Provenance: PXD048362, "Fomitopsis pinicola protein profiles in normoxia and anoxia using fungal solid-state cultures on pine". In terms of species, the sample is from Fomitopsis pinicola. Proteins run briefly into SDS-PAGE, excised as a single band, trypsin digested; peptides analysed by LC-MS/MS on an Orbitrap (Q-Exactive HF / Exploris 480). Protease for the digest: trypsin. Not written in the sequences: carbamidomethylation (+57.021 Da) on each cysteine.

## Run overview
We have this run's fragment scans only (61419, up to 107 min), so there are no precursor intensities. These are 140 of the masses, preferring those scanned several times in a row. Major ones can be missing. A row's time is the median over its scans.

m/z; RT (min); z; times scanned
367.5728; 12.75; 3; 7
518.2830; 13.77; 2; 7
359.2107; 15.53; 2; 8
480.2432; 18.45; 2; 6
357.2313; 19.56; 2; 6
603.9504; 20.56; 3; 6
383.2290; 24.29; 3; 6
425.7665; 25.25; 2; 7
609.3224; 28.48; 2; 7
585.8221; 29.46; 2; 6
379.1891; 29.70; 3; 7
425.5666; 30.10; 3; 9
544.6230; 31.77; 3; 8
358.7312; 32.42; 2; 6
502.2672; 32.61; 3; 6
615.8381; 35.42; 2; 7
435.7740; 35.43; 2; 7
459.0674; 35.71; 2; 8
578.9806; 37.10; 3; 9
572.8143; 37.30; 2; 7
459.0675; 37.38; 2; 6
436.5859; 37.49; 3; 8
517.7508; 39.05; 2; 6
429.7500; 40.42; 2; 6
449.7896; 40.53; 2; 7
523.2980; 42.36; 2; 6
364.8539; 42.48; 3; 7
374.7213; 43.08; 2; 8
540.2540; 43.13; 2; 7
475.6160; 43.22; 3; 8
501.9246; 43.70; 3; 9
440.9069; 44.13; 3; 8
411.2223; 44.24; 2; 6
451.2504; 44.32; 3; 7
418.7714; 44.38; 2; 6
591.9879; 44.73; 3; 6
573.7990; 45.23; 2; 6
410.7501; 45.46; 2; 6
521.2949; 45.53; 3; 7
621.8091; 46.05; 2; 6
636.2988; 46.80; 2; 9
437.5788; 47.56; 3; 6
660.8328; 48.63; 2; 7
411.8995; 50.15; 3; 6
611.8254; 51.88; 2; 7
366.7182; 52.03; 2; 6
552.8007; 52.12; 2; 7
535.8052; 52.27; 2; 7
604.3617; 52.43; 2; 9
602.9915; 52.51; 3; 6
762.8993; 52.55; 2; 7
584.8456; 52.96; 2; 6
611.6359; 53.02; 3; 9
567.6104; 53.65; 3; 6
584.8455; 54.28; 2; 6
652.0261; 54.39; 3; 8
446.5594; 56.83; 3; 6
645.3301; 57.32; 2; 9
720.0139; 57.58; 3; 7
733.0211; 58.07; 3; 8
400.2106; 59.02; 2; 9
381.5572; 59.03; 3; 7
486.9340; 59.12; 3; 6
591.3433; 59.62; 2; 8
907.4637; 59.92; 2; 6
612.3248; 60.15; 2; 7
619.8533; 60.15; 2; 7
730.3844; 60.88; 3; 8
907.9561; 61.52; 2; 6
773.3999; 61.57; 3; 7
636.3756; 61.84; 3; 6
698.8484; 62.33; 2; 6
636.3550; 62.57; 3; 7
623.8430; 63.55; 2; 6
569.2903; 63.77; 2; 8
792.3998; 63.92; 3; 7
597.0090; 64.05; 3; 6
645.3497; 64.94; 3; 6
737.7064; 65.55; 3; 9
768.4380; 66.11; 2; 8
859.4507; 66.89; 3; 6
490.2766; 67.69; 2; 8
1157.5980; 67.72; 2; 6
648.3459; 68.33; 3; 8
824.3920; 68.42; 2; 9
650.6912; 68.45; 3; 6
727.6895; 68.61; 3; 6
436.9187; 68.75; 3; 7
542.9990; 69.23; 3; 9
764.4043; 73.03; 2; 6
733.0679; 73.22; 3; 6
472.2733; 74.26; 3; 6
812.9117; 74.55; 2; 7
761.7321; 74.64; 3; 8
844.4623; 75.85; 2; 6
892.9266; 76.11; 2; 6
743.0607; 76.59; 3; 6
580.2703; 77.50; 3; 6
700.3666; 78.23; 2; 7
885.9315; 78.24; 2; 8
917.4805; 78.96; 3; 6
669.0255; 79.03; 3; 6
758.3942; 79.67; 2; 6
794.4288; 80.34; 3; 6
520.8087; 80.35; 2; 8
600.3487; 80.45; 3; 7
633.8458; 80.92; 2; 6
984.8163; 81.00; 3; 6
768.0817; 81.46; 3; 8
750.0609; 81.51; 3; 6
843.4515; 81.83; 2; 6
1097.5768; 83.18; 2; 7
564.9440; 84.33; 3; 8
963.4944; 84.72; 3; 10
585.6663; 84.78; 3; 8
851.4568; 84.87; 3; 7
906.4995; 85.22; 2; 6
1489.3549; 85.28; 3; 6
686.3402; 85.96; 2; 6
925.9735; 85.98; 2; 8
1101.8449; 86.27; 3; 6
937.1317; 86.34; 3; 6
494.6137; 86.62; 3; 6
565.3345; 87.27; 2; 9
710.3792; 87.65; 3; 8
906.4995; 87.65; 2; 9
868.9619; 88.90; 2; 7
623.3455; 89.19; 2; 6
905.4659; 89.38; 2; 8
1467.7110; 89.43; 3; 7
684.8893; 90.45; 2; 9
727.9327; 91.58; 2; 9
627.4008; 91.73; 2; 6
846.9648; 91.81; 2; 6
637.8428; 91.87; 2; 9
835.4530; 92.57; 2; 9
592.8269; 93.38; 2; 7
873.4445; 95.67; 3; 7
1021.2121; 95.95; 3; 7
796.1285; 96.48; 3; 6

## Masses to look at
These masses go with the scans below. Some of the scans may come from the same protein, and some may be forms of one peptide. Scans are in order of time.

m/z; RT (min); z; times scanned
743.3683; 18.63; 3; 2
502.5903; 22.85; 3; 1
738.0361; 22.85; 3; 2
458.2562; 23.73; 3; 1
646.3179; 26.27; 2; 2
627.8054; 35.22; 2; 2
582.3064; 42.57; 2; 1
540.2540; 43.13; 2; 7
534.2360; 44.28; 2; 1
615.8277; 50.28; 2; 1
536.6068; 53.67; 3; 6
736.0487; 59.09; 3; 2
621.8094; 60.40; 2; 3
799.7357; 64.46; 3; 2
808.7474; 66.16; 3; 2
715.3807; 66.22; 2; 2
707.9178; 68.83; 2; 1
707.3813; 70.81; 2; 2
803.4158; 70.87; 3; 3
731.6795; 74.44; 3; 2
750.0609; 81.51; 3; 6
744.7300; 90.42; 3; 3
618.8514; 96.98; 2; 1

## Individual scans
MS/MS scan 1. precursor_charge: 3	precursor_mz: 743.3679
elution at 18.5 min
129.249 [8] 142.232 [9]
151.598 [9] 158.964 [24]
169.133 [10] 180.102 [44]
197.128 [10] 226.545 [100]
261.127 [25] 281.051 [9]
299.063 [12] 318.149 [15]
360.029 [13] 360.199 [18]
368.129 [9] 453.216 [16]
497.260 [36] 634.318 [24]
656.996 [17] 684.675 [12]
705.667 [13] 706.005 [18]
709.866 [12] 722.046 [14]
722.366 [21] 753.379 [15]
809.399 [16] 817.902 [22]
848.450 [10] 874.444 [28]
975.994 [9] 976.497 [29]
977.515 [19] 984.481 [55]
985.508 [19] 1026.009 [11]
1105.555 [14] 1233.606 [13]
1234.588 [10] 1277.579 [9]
Ranked matches:
* IM(ox)GYIESGKQEGATLHHGGAR - 0.99
Explained peaks: 984.481 (y19++), 497.260 (y5+), 976.497 (y10+), 874.444 (y17++), 261.127 (b2+), 634.318 (y6+), 817.902 (y16++), 360.199 (y4+), 809.399 (y16-NH3++), 318.149 (b3+), 753.379 (y15++), 1105.555 (y11+), 1233.606 (y12+), 709.866 (y14++), 197.128 (b2-CH4SO+), 1234.588 (b11-H2O+), 848.450 (y8+), 368.129 (internal M(ox)GY)

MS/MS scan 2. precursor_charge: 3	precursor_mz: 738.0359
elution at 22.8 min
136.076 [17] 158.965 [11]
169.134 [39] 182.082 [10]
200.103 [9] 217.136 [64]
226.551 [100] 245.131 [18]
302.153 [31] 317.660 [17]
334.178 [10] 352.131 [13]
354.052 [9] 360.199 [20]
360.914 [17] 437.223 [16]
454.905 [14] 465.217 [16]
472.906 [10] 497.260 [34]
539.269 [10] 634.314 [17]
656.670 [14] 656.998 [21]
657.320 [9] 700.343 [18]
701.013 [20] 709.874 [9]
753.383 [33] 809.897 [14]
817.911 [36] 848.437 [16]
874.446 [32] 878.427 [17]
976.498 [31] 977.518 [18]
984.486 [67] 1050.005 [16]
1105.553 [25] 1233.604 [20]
Against scan 1, the neutral mass is about 16.00 Da lighter. Recurring here: that scan's y10+, y11+, y12+, y14++, y15++, y16++, y17++ and y19++. Shifted by that mass: scan 1's b2+ to 245.131, b3+ to 302.153.
Ranked matches:
* IMGYIESGKQEGATLHHGGAR - 0.99
Explained peaks: 984.486 (y19++), 217.136 (a2+), 817.911 (y16++), 497.260 (y5+), 753.383 (y15++), 874.446 (y17++), 302.153 (b3+), 976.498 (y10+), 1105.553 (y11+), 360.199 (y4+), 1233.604 (y12+), 245.131 (b2+), 700.343 (y20+++), 136.076 (immonium Y), 317.660 (y6++), 634.314 (y6+), 1050.005 (y20++), 437.223 (a4+), 465.217 (b4+), 848.437 (y8+), 352.131 (internal MGY), 334.178 (internal GYI), 709.874 (y14++)

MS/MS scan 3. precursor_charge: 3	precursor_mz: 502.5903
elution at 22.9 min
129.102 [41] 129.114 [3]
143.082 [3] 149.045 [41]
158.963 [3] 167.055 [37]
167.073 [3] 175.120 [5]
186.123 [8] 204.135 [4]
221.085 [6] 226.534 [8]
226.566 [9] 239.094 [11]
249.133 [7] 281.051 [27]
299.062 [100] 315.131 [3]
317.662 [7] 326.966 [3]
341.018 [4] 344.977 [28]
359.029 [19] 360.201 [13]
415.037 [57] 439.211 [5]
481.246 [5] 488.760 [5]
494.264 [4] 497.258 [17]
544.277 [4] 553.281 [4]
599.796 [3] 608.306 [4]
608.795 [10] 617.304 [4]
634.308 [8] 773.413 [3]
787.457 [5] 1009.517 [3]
Compared with scan 2, this peptide measures about 706.34 Da lighter. Recurring here: that scan's y4+, y5+, y6+ and y6++.
Ranked matches:
* SGKQEGATLHHGGAR - 0.99
Explained peaks: 497.258 (y5+), 360.201 (y4+), 608.795 (y12-NH3++), 634.308 (y6+), 317.662 (y6++), 249.133 (y5++), 175.120 (y1+), 488.760 (y10++), 544.277 (y11-H2O++), 608.306 (y12-H2O++), 553.281 (y11++), 617.304 (y12++), 129.114 (immonium R), 1009.517 (b10+)

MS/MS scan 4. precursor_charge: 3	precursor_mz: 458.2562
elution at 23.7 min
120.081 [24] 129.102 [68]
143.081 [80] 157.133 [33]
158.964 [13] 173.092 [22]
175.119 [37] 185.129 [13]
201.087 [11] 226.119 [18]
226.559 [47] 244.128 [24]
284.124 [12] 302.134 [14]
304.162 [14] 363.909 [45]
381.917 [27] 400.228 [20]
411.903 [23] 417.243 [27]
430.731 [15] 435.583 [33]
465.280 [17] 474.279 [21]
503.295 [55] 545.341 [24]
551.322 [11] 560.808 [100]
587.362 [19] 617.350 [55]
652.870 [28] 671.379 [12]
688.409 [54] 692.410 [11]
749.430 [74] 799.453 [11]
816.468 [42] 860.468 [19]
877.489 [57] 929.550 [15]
Ranked matches:
* AAETALQTLNGRK - 0.99
Explained peaks: 143.081 (b2+), 129.102 (y1-H2O+), 688.409 (y6+), 816.468 (y7+), 244.128 (a3+), 474.279 (y4+), 400.228 (y7-NH3++), 587.362 (y5+), 465.280 (y8++), 929.550 (y8+), 302.134 (internal AET), 671.379 (y6-NH3+), 284.124 (internal AET-H2O), 551.322 (y10++)

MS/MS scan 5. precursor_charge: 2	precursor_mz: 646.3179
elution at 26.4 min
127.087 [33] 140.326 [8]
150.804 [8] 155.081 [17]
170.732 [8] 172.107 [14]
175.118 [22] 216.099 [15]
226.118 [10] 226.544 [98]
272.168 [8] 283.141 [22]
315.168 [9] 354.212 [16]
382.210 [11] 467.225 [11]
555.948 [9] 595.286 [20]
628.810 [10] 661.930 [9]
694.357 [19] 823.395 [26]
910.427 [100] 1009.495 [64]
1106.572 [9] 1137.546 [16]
Ranked matches:
* GPQVSEVQYER - 0.99
Explained peaks: 910.427 (y7+), 1009.495 (y8+), 127.087 (a2+), 823.395 (y6+), 175.118 (y1+), 283.141 (b3+), 595.286 (y4+), 694.357 (y5+), 155.081 (b2+), 1137.546 (y9+), 354.212 (a4+), 382.210 (b4+), 467.225 (y3+), 226.118 (internal PQ), 315.168 (internal QVS)

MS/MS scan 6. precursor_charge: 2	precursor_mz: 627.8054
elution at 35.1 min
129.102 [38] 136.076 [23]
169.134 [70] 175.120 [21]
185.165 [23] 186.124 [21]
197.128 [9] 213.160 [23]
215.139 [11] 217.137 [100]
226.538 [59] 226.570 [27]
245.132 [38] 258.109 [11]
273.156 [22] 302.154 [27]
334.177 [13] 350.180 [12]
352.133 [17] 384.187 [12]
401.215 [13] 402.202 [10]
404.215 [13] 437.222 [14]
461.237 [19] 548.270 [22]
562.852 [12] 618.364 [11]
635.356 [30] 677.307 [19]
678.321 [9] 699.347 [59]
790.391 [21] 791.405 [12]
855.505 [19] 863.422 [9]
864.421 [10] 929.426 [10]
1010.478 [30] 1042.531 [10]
Ranked matches:
* IMGYIESGKQE - 0.99
Explained peaks: 217.137 (a2+), 245.132 (b2+), 1010.478 (y9+), 302.154 (b3+), 136.076 (immonium Y), 273.156 (internal SGK), 548.270 (y5+), 790.391 (y7+), 461.237 (y4+), 677.307 (y6+), 352.133 (internal MGY), 334.177 (internal GYI), 401.215 (internal SGKQ), 404.215 (y3+), 258.109 (y2-H2O+), 402.202 (internal ESGK)

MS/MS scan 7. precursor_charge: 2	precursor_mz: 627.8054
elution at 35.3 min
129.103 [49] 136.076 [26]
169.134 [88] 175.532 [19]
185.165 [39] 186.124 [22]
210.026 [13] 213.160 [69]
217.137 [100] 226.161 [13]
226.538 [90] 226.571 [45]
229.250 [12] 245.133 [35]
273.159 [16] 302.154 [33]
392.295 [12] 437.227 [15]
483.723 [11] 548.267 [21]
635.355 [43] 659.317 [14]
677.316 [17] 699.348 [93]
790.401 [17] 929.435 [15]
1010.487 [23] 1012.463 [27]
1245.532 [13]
Same precursor as scan 6 and at about the same time. Recurring here: that scan's b2+, b3+, y5+, y6+, y7+ and y9+.
Ranked matches:
* IMGYIESGKQE - 0.99
Explained peaks: 217.137 (a2+), 245.133 (b2+), 302.154 (b3+), 136.076 (immonium Y), 1010.487 (y9+), 548.267 (y5+), 677.316 (y6+), 790.401 (y7+), 273.159 (internal SGK)

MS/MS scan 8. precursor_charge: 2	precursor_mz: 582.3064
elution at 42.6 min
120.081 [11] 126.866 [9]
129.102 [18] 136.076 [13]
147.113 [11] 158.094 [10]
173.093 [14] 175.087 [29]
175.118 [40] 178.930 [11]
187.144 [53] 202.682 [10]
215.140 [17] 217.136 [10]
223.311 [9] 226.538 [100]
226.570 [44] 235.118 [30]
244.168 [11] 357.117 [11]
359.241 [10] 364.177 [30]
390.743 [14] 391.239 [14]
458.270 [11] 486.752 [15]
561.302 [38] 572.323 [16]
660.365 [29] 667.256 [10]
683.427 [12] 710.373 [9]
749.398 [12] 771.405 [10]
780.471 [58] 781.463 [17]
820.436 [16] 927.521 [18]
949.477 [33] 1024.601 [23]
Ranked matches:
* TIEAGSFVSPR - 0.85
Explained peaks: 187.144 (a2+), 175.118 (y1+), 949.477 (y9+), 215.140 (b2+), 820.436 (y8+), 749.398 (y7+), 458.270 (y4+), 120.081 (immonium F), 158.094 (y1-NH3+)

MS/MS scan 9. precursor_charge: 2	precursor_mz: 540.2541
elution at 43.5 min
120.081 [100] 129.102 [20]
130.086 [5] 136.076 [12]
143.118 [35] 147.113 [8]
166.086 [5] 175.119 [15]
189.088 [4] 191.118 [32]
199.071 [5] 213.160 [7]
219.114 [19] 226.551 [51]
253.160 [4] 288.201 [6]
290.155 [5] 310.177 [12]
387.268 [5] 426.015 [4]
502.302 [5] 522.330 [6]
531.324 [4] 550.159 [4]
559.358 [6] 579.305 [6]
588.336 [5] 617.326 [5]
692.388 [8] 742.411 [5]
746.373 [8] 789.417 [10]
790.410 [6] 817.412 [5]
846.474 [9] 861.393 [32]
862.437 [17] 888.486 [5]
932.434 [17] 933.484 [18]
Ranked matches:
* FADEDDVLR - 0.99
Explained peaks: 120.081 (immonium F), 191.118 (a2+), 861.393 (y7+), 219.114 (b2+), 932.434 (y8+), 175.119 (y1+), 746.373 (y6+), 213.160 (internal VL), 288.201 (y2+), 502.302 (y4+), 387.268 (y3+), 617.326 (y5+)

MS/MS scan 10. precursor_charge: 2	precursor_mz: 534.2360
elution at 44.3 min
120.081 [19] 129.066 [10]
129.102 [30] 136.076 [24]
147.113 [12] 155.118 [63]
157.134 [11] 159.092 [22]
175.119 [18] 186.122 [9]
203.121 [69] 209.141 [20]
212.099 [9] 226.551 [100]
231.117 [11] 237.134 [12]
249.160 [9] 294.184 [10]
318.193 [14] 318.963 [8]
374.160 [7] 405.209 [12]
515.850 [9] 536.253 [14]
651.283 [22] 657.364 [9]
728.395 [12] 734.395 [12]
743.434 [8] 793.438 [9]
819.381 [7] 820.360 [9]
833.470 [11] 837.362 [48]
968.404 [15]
Ranked matches:
* VMWDMNSGK - 0.99
Explained peaks: 203.121 (a2+), 837.362 (y7+), 129.102 (y1-H2O+), 159.092 (immonium W), 651.283 (y6+), 968.404 (y8+), 536.253 (y5+), 147.113 (y1+), 405.209 (y4+), 231.117 (b2+)

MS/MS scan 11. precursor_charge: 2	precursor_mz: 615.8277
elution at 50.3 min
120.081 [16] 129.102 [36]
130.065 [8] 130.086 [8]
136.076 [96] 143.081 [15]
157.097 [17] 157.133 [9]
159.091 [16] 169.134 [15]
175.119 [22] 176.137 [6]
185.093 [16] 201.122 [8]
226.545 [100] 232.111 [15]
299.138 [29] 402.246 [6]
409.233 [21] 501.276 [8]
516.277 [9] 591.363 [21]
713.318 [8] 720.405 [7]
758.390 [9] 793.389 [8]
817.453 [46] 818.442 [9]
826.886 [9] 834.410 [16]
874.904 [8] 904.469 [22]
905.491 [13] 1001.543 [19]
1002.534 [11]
Ranked matches:
* AASPSPEFIVGR - 0.99
Explained peaks: 817.453 (y7+), 175.119 (y1+), 591.363 (y5+), 409.233 (y7++), 1001.543 (y9+), 120.081 (immonium F), 143.081 (b2+), 501.276 (y9++), 720.405 (y6+)

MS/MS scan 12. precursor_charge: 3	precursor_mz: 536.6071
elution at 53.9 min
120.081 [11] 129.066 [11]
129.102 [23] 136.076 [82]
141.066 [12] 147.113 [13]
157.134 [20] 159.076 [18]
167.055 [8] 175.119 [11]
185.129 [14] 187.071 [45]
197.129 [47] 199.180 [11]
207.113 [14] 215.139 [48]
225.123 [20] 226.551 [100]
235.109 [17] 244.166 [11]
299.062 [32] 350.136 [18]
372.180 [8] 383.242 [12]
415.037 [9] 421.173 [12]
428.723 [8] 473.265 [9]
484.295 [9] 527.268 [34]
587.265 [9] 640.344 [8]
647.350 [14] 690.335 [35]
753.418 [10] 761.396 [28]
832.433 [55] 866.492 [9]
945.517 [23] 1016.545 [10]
Ranked matches:
* ELGEYALANYTHVK - 0.99
Explained peaks: 136.076 (immonium Y), 832.433 (y7+), 215.139 (a2+), 761.396 (y6+), 129.102 (y1-H2O+), 945.517 (y8+), 225.123 (b2-H2O+), 350.136 (internal GEY), 647.350 (y5+), 147.113 (y1+), 383.242 (y3+), 421.173 (internal GEYA), 1016.545 (y9+), 473.265 (y8++), 484.295 (y4+)

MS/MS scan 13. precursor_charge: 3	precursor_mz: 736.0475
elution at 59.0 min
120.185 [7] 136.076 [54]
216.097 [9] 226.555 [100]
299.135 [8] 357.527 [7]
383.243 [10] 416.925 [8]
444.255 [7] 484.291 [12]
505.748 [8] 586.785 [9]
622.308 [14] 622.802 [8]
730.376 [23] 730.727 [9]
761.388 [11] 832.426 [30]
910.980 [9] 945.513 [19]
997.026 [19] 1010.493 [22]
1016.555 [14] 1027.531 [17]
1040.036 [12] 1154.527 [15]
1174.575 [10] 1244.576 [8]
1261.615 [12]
Against scan 12, this peptide measures about 598.32 Da heavier. Recurring here: that scan's y3+, y4+, y6+, y7+, y8+ and y9+.
Ranked matches:
* QSGIGRELGEYALANYTHVK - 0.90
Explained peaks: 136.076 (immonium Y), 832.426 (y7+), 730.376 (p-NH3+++), 1010.493 (b10-NH3+), 945.513 (y8+), 1027.531 (b10+), 1016.555 (y9+), 622.308 (b12-H2O++), 1261.615 (b12+), 484.291 (y4+), 761.388 (y6+), 383.243 (y3+), 216.097 (b2+), 910.980 (y16++), 586.785 (b11-H2O++), 505.748 (b10-NH3++), 622.802 (b12-NH3++), 1244.576 (b12-NH3+)

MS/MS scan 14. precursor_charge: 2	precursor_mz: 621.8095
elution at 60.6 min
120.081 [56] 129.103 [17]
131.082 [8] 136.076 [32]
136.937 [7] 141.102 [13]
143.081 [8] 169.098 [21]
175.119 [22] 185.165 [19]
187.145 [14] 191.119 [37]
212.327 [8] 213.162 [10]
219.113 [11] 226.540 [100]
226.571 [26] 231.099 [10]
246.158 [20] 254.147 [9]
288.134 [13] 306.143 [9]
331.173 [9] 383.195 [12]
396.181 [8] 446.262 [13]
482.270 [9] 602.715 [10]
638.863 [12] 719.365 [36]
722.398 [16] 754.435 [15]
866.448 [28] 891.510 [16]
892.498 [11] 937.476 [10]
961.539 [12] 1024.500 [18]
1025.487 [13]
Ranked matches:
* AFSAFGTLSDAR - 0.99
Explained peaks: 120.081 (immonium F), 191.119 (a2+), 719.365 (y7+), 866.448 (y8+), 175.119 (y1+), 246.158 (y2+), 1024.500 (y10+), 288.134 (b3-H2O+), 219.113 (b2+), 937.476 (y9+), 306.143 (b3+)

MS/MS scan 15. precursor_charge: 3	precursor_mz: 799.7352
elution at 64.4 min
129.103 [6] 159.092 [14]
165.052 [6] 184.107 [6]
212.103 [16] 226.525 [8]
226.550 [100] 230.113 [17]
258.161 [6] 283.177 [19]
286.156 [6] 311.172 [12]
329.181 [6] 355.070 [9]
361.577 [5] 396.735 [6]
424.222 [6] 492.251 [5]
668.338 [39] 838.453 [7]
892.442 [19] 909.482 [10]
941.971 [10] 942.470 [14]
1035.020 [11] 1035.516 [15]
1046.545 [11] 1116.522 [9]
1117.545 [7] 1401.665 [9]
Ranked matches:
* AGTVWVNCVNHLHAAVPFGGYK - 0.90
Explained peaks: 668.338 (y6+), 892.442 (y16++), 230.113 (b3+), 212.103 (b3-H2O+), 1035.516 (b20-H2O++), 942.470 (y17++ M+1), 159.092 (immonium W), 311.172 (b4-H2O+), 1046.545 (y10+), 1035.020 (y18++), 909.482 (y9+), 941.971 (y17++), 1117.545 (b21-NH3++), 838.453 (y8+), 424.222 (y4+), 329.181 (b4+), 258.161 (internal VW-CO), 129.103 (y1-H2O+), 286.156 (internal VW)

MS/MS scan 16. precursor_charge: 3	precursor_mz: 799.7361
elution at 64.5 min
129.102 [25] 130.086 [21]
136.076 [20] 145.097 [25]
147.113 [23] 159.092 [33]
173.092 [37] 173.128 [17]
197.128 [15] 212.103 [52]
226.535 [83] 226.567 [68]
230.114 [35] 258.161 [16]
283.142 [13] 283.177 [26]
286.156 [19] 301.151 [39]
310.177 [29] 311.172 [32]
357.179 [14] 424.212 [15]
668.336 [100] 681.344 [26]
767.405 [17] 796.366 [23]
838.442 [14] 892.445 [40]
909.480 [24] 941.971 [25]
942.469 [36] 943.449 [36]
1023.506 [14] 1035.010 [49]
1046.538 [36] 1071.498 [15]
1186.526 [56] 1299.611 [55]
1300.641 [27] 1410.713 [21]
Same precursor as scan 15 and at about the same time. Shared peaks include scan 15's y4+, y6+, y8+, y9+, y10+, y16++, y17++ and y18++.
Ranked matches:
* AGTVWVNCVNHLHAAVPFGGYK - 0.99
Explained peaks: 668.336 (y6+), 212.103 (b3-H2O+), 1035.010 (y18++), 892.445 (y16++), 942.469 (y17++ M+1), 1046.538 (y10+), 230.114 (b3+), 159.092 (immonium W), 311.172 (b4-H2O+), 310.177 (y2+), 941.971 (y17++), 129.102 (y1-H2O+), 909.480 (y9+), 147.113 (y1+), 1410.713 (y13+), 130.086 (y1-NH3+), 136.076 (immonium Y), 286.156 (internal VW), 767.405 (y7+), 258.161 (internal VW-CO), 424.212 (y4+), 197.128 (internal VP), 838.442 (y8+)
Likely interfering peptide: TAQLDQFDEELYK/2 at m/z 800.38, with 173.092 (b2+), 301.151 (b3+), 681.344 (y5+), 796.366 (y6+), 1071.498 (y8+), 1186.526 (y9+), 1299.611 (y10+)

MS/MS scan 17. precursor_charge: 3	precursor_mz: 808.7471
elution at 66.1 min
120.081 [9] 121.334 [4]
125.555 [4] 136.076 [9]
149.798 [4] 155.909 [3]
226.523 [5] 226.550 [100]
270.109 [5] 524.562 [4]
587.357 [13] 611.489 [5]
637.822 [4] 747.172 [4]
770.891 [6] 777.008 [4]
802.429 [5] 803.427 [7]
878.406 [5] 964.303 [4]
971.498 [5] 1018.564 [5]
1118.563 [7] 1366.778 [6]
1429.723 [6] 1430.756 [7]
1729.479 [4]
Ranked matches:
* VGTEGYFIQPTIFTDVKPHM(ox)K - 0.60
Explained peaks: 136.076 (immonium Y), 120.081 (immonium F), 1118.563 (y9+), 1429.723 (y12+), 770.891 (y13-NH3++), 971.498 (y8+)

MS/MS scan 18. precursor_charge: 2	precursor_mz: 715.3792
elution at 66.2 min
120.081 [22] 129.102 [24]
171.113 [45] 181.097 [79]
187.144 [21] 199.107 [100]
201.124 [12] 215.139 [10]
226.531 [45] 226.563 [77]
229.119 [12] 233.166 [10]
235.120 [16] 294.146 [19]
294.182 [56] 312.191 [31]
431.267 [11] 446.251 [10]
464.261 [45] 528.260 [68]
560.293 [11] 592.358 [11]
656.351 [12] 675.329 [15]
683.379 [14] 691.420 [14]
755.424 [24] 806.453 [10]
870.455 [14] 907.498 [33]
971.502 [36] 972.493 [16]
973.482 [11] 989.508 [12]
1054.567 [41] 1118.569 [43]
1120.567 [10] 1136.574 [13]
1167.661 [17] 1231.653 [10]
Ranked matches:
* PTIFTDVKPHM(ox)K - 0.99
Explained peaks: 199.107 (b2+), 181.097 (b2-H2O+), 528.260 (y4+), 294.182 (b3-H2O+), 464.261 (y4-CH4SO+), 171.113 (a2+), 1118.569 (y9+), 1054.567 (y9-CH4SO+), 971.502 (y8+), 907.498 (y8-CH4SO+), 312.191 (b3+), 755.424 (y6+), 129.102 (y1-H2O+), 120.081 (immonium F), 187.144 (internal TI-CO), 294.146 (y2+), 235.120 (internal PH), 675.329 (b6+), 691.420 (y6-CH4SO+), 870.455 (y7+), 683.379 (p-CH4SO++), 656.351 (y5+), 560.293 (b10-NH3++), 592.358 (y5-CH4SO+), 806.453 (y7-CH4SO+), 1231.653 (y10+), 215.139 (internal TI)

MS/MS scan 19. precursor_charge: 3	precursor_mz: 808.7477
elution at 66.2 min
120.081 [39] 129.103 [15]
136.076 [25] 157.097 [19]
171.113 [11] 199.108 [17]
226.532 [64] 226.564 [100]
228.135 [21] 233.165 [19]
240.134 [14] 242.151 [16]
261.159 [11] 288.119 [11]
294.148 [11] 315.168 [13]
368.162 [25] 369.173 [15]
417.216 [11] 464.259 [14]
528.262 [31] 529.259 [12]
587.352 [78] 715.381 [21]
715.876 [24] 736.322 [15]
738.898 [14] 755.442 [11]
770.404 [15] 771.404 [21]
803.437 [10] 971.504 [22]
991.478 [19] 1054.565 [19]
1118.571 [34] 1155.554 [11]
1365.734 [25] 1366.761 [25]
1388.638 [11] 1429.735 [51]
Against scan 18, the neutral mass is about 994.48 Da heavier. Shared peaks include scan 18's y2+, y4+, y8+ and y9+.
Ranked matches:
* VGTEGYFIQPTIFTDVKPHM(ox)K - 0.90
Explained peaks: 1429.735 (y12+), 120.081 (immonium F), 1118.571 (y9+), 528.262 (y4+), 368.162 (internal GYF), 136.076 (immonium Y), 971.504 (y8+), 715.381 (y12++), 1054.565 (y9-CH4SO+), 157.097 (b2+), 129.103 (a2+), 736.322 (b7-H2O+), 770.404 (y13-H2O++), 369.173 (b4-H2O+), 240.134 (b3-H2O+), 294.148 (y2+), 288.119 (internal GTE)

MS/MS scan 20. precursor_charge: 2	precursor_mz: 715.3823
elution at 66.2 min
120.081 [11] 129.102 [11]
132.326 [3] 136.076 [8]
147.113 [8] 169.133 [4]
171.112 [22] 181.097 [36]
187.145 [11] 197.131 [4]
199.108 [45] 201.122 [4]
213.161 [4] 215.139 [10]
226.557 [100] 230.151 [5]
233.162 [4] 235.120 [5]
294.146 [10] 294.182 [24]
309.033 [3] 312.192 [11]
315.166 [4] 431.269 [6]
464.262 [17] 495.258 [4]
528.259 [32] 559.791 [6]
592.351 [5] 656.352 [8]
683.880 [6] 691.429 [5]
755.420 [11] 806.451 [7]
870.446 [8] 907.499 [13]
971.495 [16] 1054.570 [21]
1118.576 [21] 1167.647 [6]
Same precursor as scan 18 and at about the same time. Recurring here: scan 18's b3+, y2+, y4+, y5+, y6+, y7+, y8+ and y9+.
Ranked matches:
* PTIFTDVKPHM(ox)K - 0.99
Explained peaks: 199.108 (b2+), 181.097 (b2-H2O+), 528.259 (y4+), 294.182 (b3-H2O+), 171.112 (a2+), 1118.576 (y9+), 1054.570 (y9-CH4SO+), 464.262 (y4-CH4SO+), 971.495 (y8+), 907.499 (y8-CH4SO+), 129.102 (y1-H2O+), 187.145 (internal TI-CO), 120.081 (immonium F), 755.420 (y6+), 312.192 (b3+), 294.146 (y2+), 215.139 (internal TI), 870.446 (y7+), 656.352 (y5+), 147.113 (y1+), 806.451 (y7-CH4SO+), 1167.647 (y10-CH4SO+), 559.791 (y9++), 691.429 (y6-CH4SO+), 235.120 (internal PH), 230.151 (y2-CH4SO+)

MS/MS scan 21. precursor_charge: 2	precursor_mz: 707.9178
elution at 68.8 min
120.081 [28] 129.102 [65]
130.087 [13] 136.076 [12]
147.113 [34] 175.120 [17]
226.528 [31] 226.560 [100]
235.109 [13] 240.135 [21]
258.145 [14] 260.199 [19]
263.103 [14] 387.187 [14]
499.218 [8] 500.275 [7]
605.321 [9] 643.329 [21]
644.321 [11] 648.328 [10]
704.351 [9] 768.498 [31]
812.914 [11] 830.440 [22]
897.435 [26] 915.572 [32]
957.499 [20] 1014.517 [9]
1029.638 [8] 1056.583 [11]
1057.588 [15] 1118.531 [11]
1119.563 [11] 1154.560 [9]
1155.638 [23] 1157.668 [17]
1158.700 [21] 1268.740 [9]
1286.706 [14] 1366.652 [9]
Ranked matches:
* KEEIFGPVGVVIK - 0.99
Explained peaks: 129.102 (y1-H2O+), 147.113 (y1+), 915.572 (y9+), 768.498 (y8+), 120.081 (immonium F), 1155.638 (b11+), 240.135 (b2-H2O+), 957.499 (b9+), 260.199 (y2+), 387.187 (b3+), 258.145 (b2+), 130.087 (y1-NH3+), 1056.583 (b10+), 704.351 (b6+), 1268.740 (b12+), 500.275 (b4+)

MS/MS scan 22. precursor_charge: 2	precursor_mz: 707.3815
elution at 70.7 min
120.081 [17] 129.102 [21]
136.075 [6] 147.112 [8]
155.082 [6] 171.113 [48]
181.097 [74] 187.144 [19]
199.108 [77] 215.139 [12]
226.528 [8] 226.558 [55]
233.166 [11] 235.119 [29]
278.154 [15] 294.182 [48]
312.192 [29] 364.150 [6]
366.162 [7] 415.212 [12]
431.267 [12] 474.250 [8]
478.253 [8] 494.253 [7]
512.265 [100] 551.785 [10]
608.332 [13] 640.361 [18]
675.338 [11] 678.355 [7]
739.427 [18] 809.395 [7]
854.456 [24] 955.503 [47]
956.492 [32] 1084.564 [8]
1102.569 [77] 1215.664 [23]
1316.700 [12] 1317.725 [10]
Relative to scan 18, the neutral mass is about 16.00 Da lighter. Recurring here: scan 18's b2+, b3+ and b6+. Moved by the same mass: that scan's y2+ to 278.154, y4+ to 512.265, y5+ to 640.361, y6+ to 739.427, y7+ to 854.456.
Ranked matches:
* PTIFTDVKPHMK - 0.99
Explained peaks: 512.265 (y4+), 199.108 (b2+), 1102.569 (y9+), 181.097 (b2-H2O+), 294.182 (b3-H2O+), 171.113 (a2+), 955.503 (y8+), 312.192 (b3+), 235.119 (internal PH), 854.456 (y7+), 1215.664 (y10+), 129.102 (y1-H2O+), 187.144 (internal TI-CO), 640.361 (y5+), 739.427 (y6+), 120.081 (immonium F), 278.154 (y2+), 608.332 (y10++), 1316.700 (y11+), 415.212 (y3+), 215.139 (internal TI), 675.338 (b6+), 551.785 (y9++), 478.253 (y8++), 147.112 (y1+), 1084.564 (y9-H2O+), 494.253 (y4-H2O+), 366.162 (internal PHM), 364.150 (internal FTD)

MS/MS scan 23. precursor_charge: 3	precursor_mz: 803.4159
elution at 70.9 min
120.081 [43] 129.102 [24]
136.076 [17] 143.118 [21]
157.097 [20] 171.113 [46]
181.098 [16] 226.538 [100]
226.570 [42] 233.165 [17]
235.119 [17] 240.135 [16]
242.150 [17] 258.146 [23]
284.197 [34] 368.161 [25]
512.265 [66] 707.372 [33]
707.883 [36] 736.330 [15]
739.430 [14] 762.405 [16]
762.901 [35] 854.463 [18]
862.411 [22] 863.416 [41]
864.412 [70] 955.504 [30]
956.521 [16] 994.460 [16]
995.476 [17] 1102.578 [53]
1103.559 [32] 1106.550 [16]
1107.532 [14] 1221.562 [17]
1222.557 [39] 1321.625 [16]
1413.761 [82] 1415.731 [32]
Compared with scan 19, this peptide measures about 16.00 Da lighter. The peaks in common include that scan's b2+. Shifted by that mass, divided by the ion's charge: scan 19's y4+ to 512.265, y8+ to 955.504, y9+ to 1102.578, y12+ to 1413.761, y12++ to 707.372.
Ranked matches:
* VGTEGYFIQPTIFTDVKPHMK - 0.90
Explained peaks: 1413.761 (y12+), 512.265 (y4+), 1102.578 (y9+), 120.081 (immonium F), 762.901 (y13-NH3++), 707.372 (y12++), 955.504 (y8+), 368.161 (internal GYF), 129.102 (a2+), 258.146 (b3+), 157.097 (b2+), 854.463 (y7+), 995.476 (b9+), 136.076 (immonium Y), 242.150 (internal IQ), 235.119 (internal PH), 762.405 (y13-H2O++), 240.135 (b3-H2O+), 736.330 (b7-H2O+), 739.430 (y6+)

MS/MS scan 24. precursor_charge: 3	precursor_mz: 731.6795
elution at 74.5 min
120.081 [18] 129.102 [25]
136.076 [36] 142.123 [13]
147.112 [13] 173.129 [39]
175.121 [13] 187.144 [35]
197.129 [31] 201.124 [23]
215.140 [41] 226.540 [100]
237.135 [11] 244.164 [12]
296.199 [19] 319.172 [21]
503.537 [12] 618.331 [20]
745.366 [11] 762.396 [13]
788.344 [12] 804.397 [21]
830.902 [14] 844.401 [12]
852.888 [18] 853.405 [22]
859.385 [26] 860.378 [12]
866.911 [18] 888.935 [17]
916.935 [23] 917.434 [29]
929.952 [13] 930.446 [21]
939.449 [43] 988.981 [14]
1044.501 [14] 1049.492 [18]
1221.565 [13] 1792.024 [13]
Ranked matches:
* DKTDAEQAIATMNGEWLGSR - 0.90
Explained peaks: 859.385 (b8+), 319.172 (y3+), 804.397 (y7+), 618.331 (y5+), 1049.492 (y9+), 1221.565 (y11+), 175.121 (y1+), 788.344 (b7+)

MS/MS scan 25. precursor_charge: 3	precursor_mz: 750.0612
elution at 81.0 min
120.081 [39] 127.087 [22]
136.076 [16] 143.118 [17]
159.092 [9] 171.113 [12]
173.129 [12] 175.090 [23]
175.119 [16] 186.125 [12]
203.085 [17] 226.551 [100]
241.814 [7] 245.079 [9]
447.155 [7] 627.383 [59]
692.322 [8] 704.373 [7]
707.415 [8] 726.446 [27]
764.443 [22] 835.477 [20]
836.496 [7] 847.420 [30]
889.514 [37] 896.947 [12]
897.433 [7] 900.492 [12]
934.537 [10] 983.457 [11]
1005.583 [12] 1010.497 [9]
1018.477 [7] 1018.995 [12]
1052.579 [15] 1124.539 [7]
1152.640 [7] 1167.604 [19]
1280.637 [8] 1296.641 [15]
Ranked matches:
* VTEYM(ox)LTEIFAVAGPVQHVK - 0.90
Explained peaks: 120.081 (immonium F), 764.443 (y7+), 835.477 (y8+), 136.076 (immonium Y), 1296.641 (b11-H2O+), 1005.583 (y10+), 173.129 (a2+), 983.457 (b8+), 934.537 (y9+), 707.415 (y6+), 1152.640 (y11+)

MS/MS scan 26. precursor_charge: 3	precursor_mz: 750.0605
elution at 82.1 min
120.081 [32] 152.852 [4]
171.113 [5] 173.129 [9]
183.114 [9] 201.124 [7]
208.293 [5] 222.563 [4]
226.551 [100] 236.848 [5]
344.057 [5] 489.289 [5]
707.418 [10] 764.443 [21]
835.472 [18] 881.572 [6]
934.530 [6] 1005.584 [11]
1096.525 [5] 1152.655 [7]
Same precursor as scan 25. The peaks in common include scan 25's y6+, y7+, y8+, y10+ and y11+.
Ranked matches:
* VTEYM(ox)LTEIFAVAGPVQHVK - 0.90
Explained peaks: 120.081 (immonium F), 764.443 (y7+), 835.472 (y8+), 1005.584 (y10+), 707.418 (y6+), 183.114 (b2-H2O+), 173.129 (a2+), 1152.655 (y11+), 201.124 (b2+), 1096.525 (b9+), 171.113 (internal AV)

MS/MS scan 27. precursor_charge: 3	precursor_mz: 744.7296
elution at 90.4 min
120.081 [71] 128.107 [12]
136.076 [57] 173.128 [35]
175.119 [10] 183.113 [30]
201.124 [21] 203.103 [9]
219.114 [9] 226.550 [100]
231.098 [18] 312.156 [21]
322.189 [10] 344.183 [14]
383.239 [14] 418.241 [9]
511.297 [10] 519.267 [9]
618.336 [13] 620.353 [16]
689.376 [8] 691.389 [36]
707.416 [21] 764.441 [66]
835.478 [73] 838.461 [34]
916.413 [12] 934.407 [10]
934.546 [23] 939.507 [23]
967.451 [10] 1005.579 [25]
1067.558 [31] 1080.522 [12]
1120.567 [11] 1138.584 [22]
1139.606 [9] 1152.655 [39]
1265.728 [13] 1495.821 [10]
Relative to scan 26, this peptide measures about 15.99 Da lighter. Shared peaks include that scan's b2+, y6+, y7+, y8+, y10+ and y11+. Moved by the same mass: that scan's b9+ to 1080.522.
Ranked matches:
* VTEYMLTEIFAVAGPVQHVK - 0.99
Explained peaks: 835.478 (y8+), 120.081 (immonium F), 764.441 (y7+), 136.076 (immonium Y), 1152.655 (y11+), 173.128 (a2+), 183.113 (b2-H2O+), 1005.579 (y10+), 934.546 (y9+), 312.156 (b3-H2O+), 201.124 (b2+), 707.416 (y6+), 231.098 (internal TE), 344.183 (internal LTE), 383.239 (y3+), 1265.728 (y12+), 1080.522 (b9+), 511.297 (y4+), 967.451 (b8+), 1495.821 (y14+), 203.103 (internal TE-CO), 219.114 (internal FA), 418.241 (y8++), 689.376 (y13-NH3++)
Likely interfering peptide: AGAGSATLSM(ox)AYAGATFANALFR/3 at m/z 745.70, with 175.119 (y1+), 322.189 (y2+), 620.353 (y5+), 691.389 (y6+), 939.507 (y8+), 1067.558 (y10+)

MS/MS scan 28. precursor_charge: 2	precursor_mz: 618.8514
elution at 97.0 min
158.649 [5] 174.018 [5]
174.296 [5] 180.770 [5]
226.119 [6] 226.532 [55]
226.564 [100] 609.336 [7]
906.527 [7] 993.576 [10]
Ranked matches:
* GSVSALLSSIFR - 0.90
Explained peaks: 993.576 (y9+), 906.527 (y8+), 609.336 (y5+), 226.119 (b3-H2O+)

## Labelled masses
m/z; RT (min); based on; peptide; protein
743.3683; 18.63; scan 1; IM(ox)GYIESGKQEGATLHHGGAR; Aldehyde dehydrogenase domain-containing protein (S8DX43)
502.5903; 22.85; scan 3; SGKQEGATLHHGGAR; Aldehyde dehydrogenase domain-containing protein (S8DX43)
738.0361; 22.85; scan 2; IMGYIESGKQEGATLHHGGAR; Aldehyde dehydrogenase domain-containing protein (S8DX43)
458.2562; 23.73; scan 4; AAETALQTLNGRK; RRM domain-containing protein (A0A165UEL4)
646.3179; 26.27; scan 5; GPQVSEVQYER; Aldehyde dehydrogenase domain-containing protein (S8DX43)
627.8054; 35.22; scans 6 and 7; IMGYIESGKQE; Aldehyde dehydrogenase domain-containing protein (S8DX43)
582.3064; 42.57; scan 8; TIEAGSFVSPR; hydroxymethylglutaryl-CoA lyase (S8EG77)
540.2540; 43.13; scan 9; FADEDDVLR; Aldehyde dehydrogenase domain-containing protein (S8DX43)
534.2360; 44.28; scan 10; VMWDMNSGK; RRM domain-containing protein (A0A165UEL4)
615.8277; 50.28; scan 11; AASPSPEFIVGR; Mur ligase central domain-containing protein (S8FA15)
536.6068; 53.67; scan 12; ELGEYALANYTHVK; Aldehyde dehydrogenase domain-containing protein (S8DX43)
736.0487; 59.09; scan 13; QSGIGRELGEYALANYTHVK; Aldehyde dehydrogenase domain-containing protein (S8DX43)
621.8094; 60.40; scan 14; AFSAFGTLSDAR; RRM domain-containing protein (A0A165UEL4)
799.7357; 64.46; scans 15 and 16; AGTVWVNCVNHLHAAVPFGGYK; Aldehyde dehydrogenase domain-containing protein (S8DX43)
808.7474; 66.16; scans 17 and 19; VGTEGYFIQPTIFTDVKPHM(ox)K; Aldehyde dehydrogenase domain-containing protein (S8DX43)
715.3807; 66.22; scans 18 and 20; PTIFTDVKPHM(ox)K; Aldehyde dehydrogenase domain-containing protein (S8DX43)
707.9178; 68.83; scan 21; KEEIFGPVGVVIK; Aldehyde dehydrogenase domain-containing protein (S8DX43)
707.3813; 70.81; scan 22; PTIFTDVKPHMK; Aldehyde dehydrogenase domain-containing protein (S8DX43)
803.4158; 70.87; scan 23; VGTEGYFIQPTIFTDVKPHMK; Aldehyde dehydrogenase domain-containing protein (S8DX43)
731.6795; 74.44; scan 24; DKTDAEQAIATMNGEWLGSR; RRM domain-containing protein (A0A165UEL4)
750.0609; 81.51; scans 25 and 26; VTEYM(ox)LTEIFAVAGPVQHVK; RRM domain-containing protein (A0A165UEL4)
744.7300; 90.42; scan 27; VTEYMLTEIFAVAGPVQHVK; RRM domain-containing protein (A0A165UEL4)
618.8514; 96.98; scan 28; GSVSALLSSIFR; Mur ligase central domain-containing protein (S8FA15)

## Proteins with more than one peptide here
- Scans 1, 2, 3, 5, 6, 7, 9, 12, 13, 15, 16, 18, 19, 20, 21, 22 and 23: 11 peptides of Aldehyde dehydrogenase domain-containing protein (FOMPIDRAFT_1131909, S8DX43, Fomitopsis schrenkii). These scans cover residues 341-393, 396-417 and 447-488 of its 498 residues. Scan 17 may belong here too.
- Scans 4, 10, 14, 24, 25, 26 and 27: 5 peptides of RRM domain-containing protein (DAEQUDRAFT_7206, A0A165UEL4, Daedalea quercina). These scans cover residues 27-46, 70-82, 126-146 and 157-176 of its 429 residues.
- Scans 11 and 28: 2 peptides of Mur ligase central domain-containing protein (FOMPIDRAFT_1051490, S8FA15, Fomitopsis schrenkii). These scans cover residues 34-57 of its 472 residues.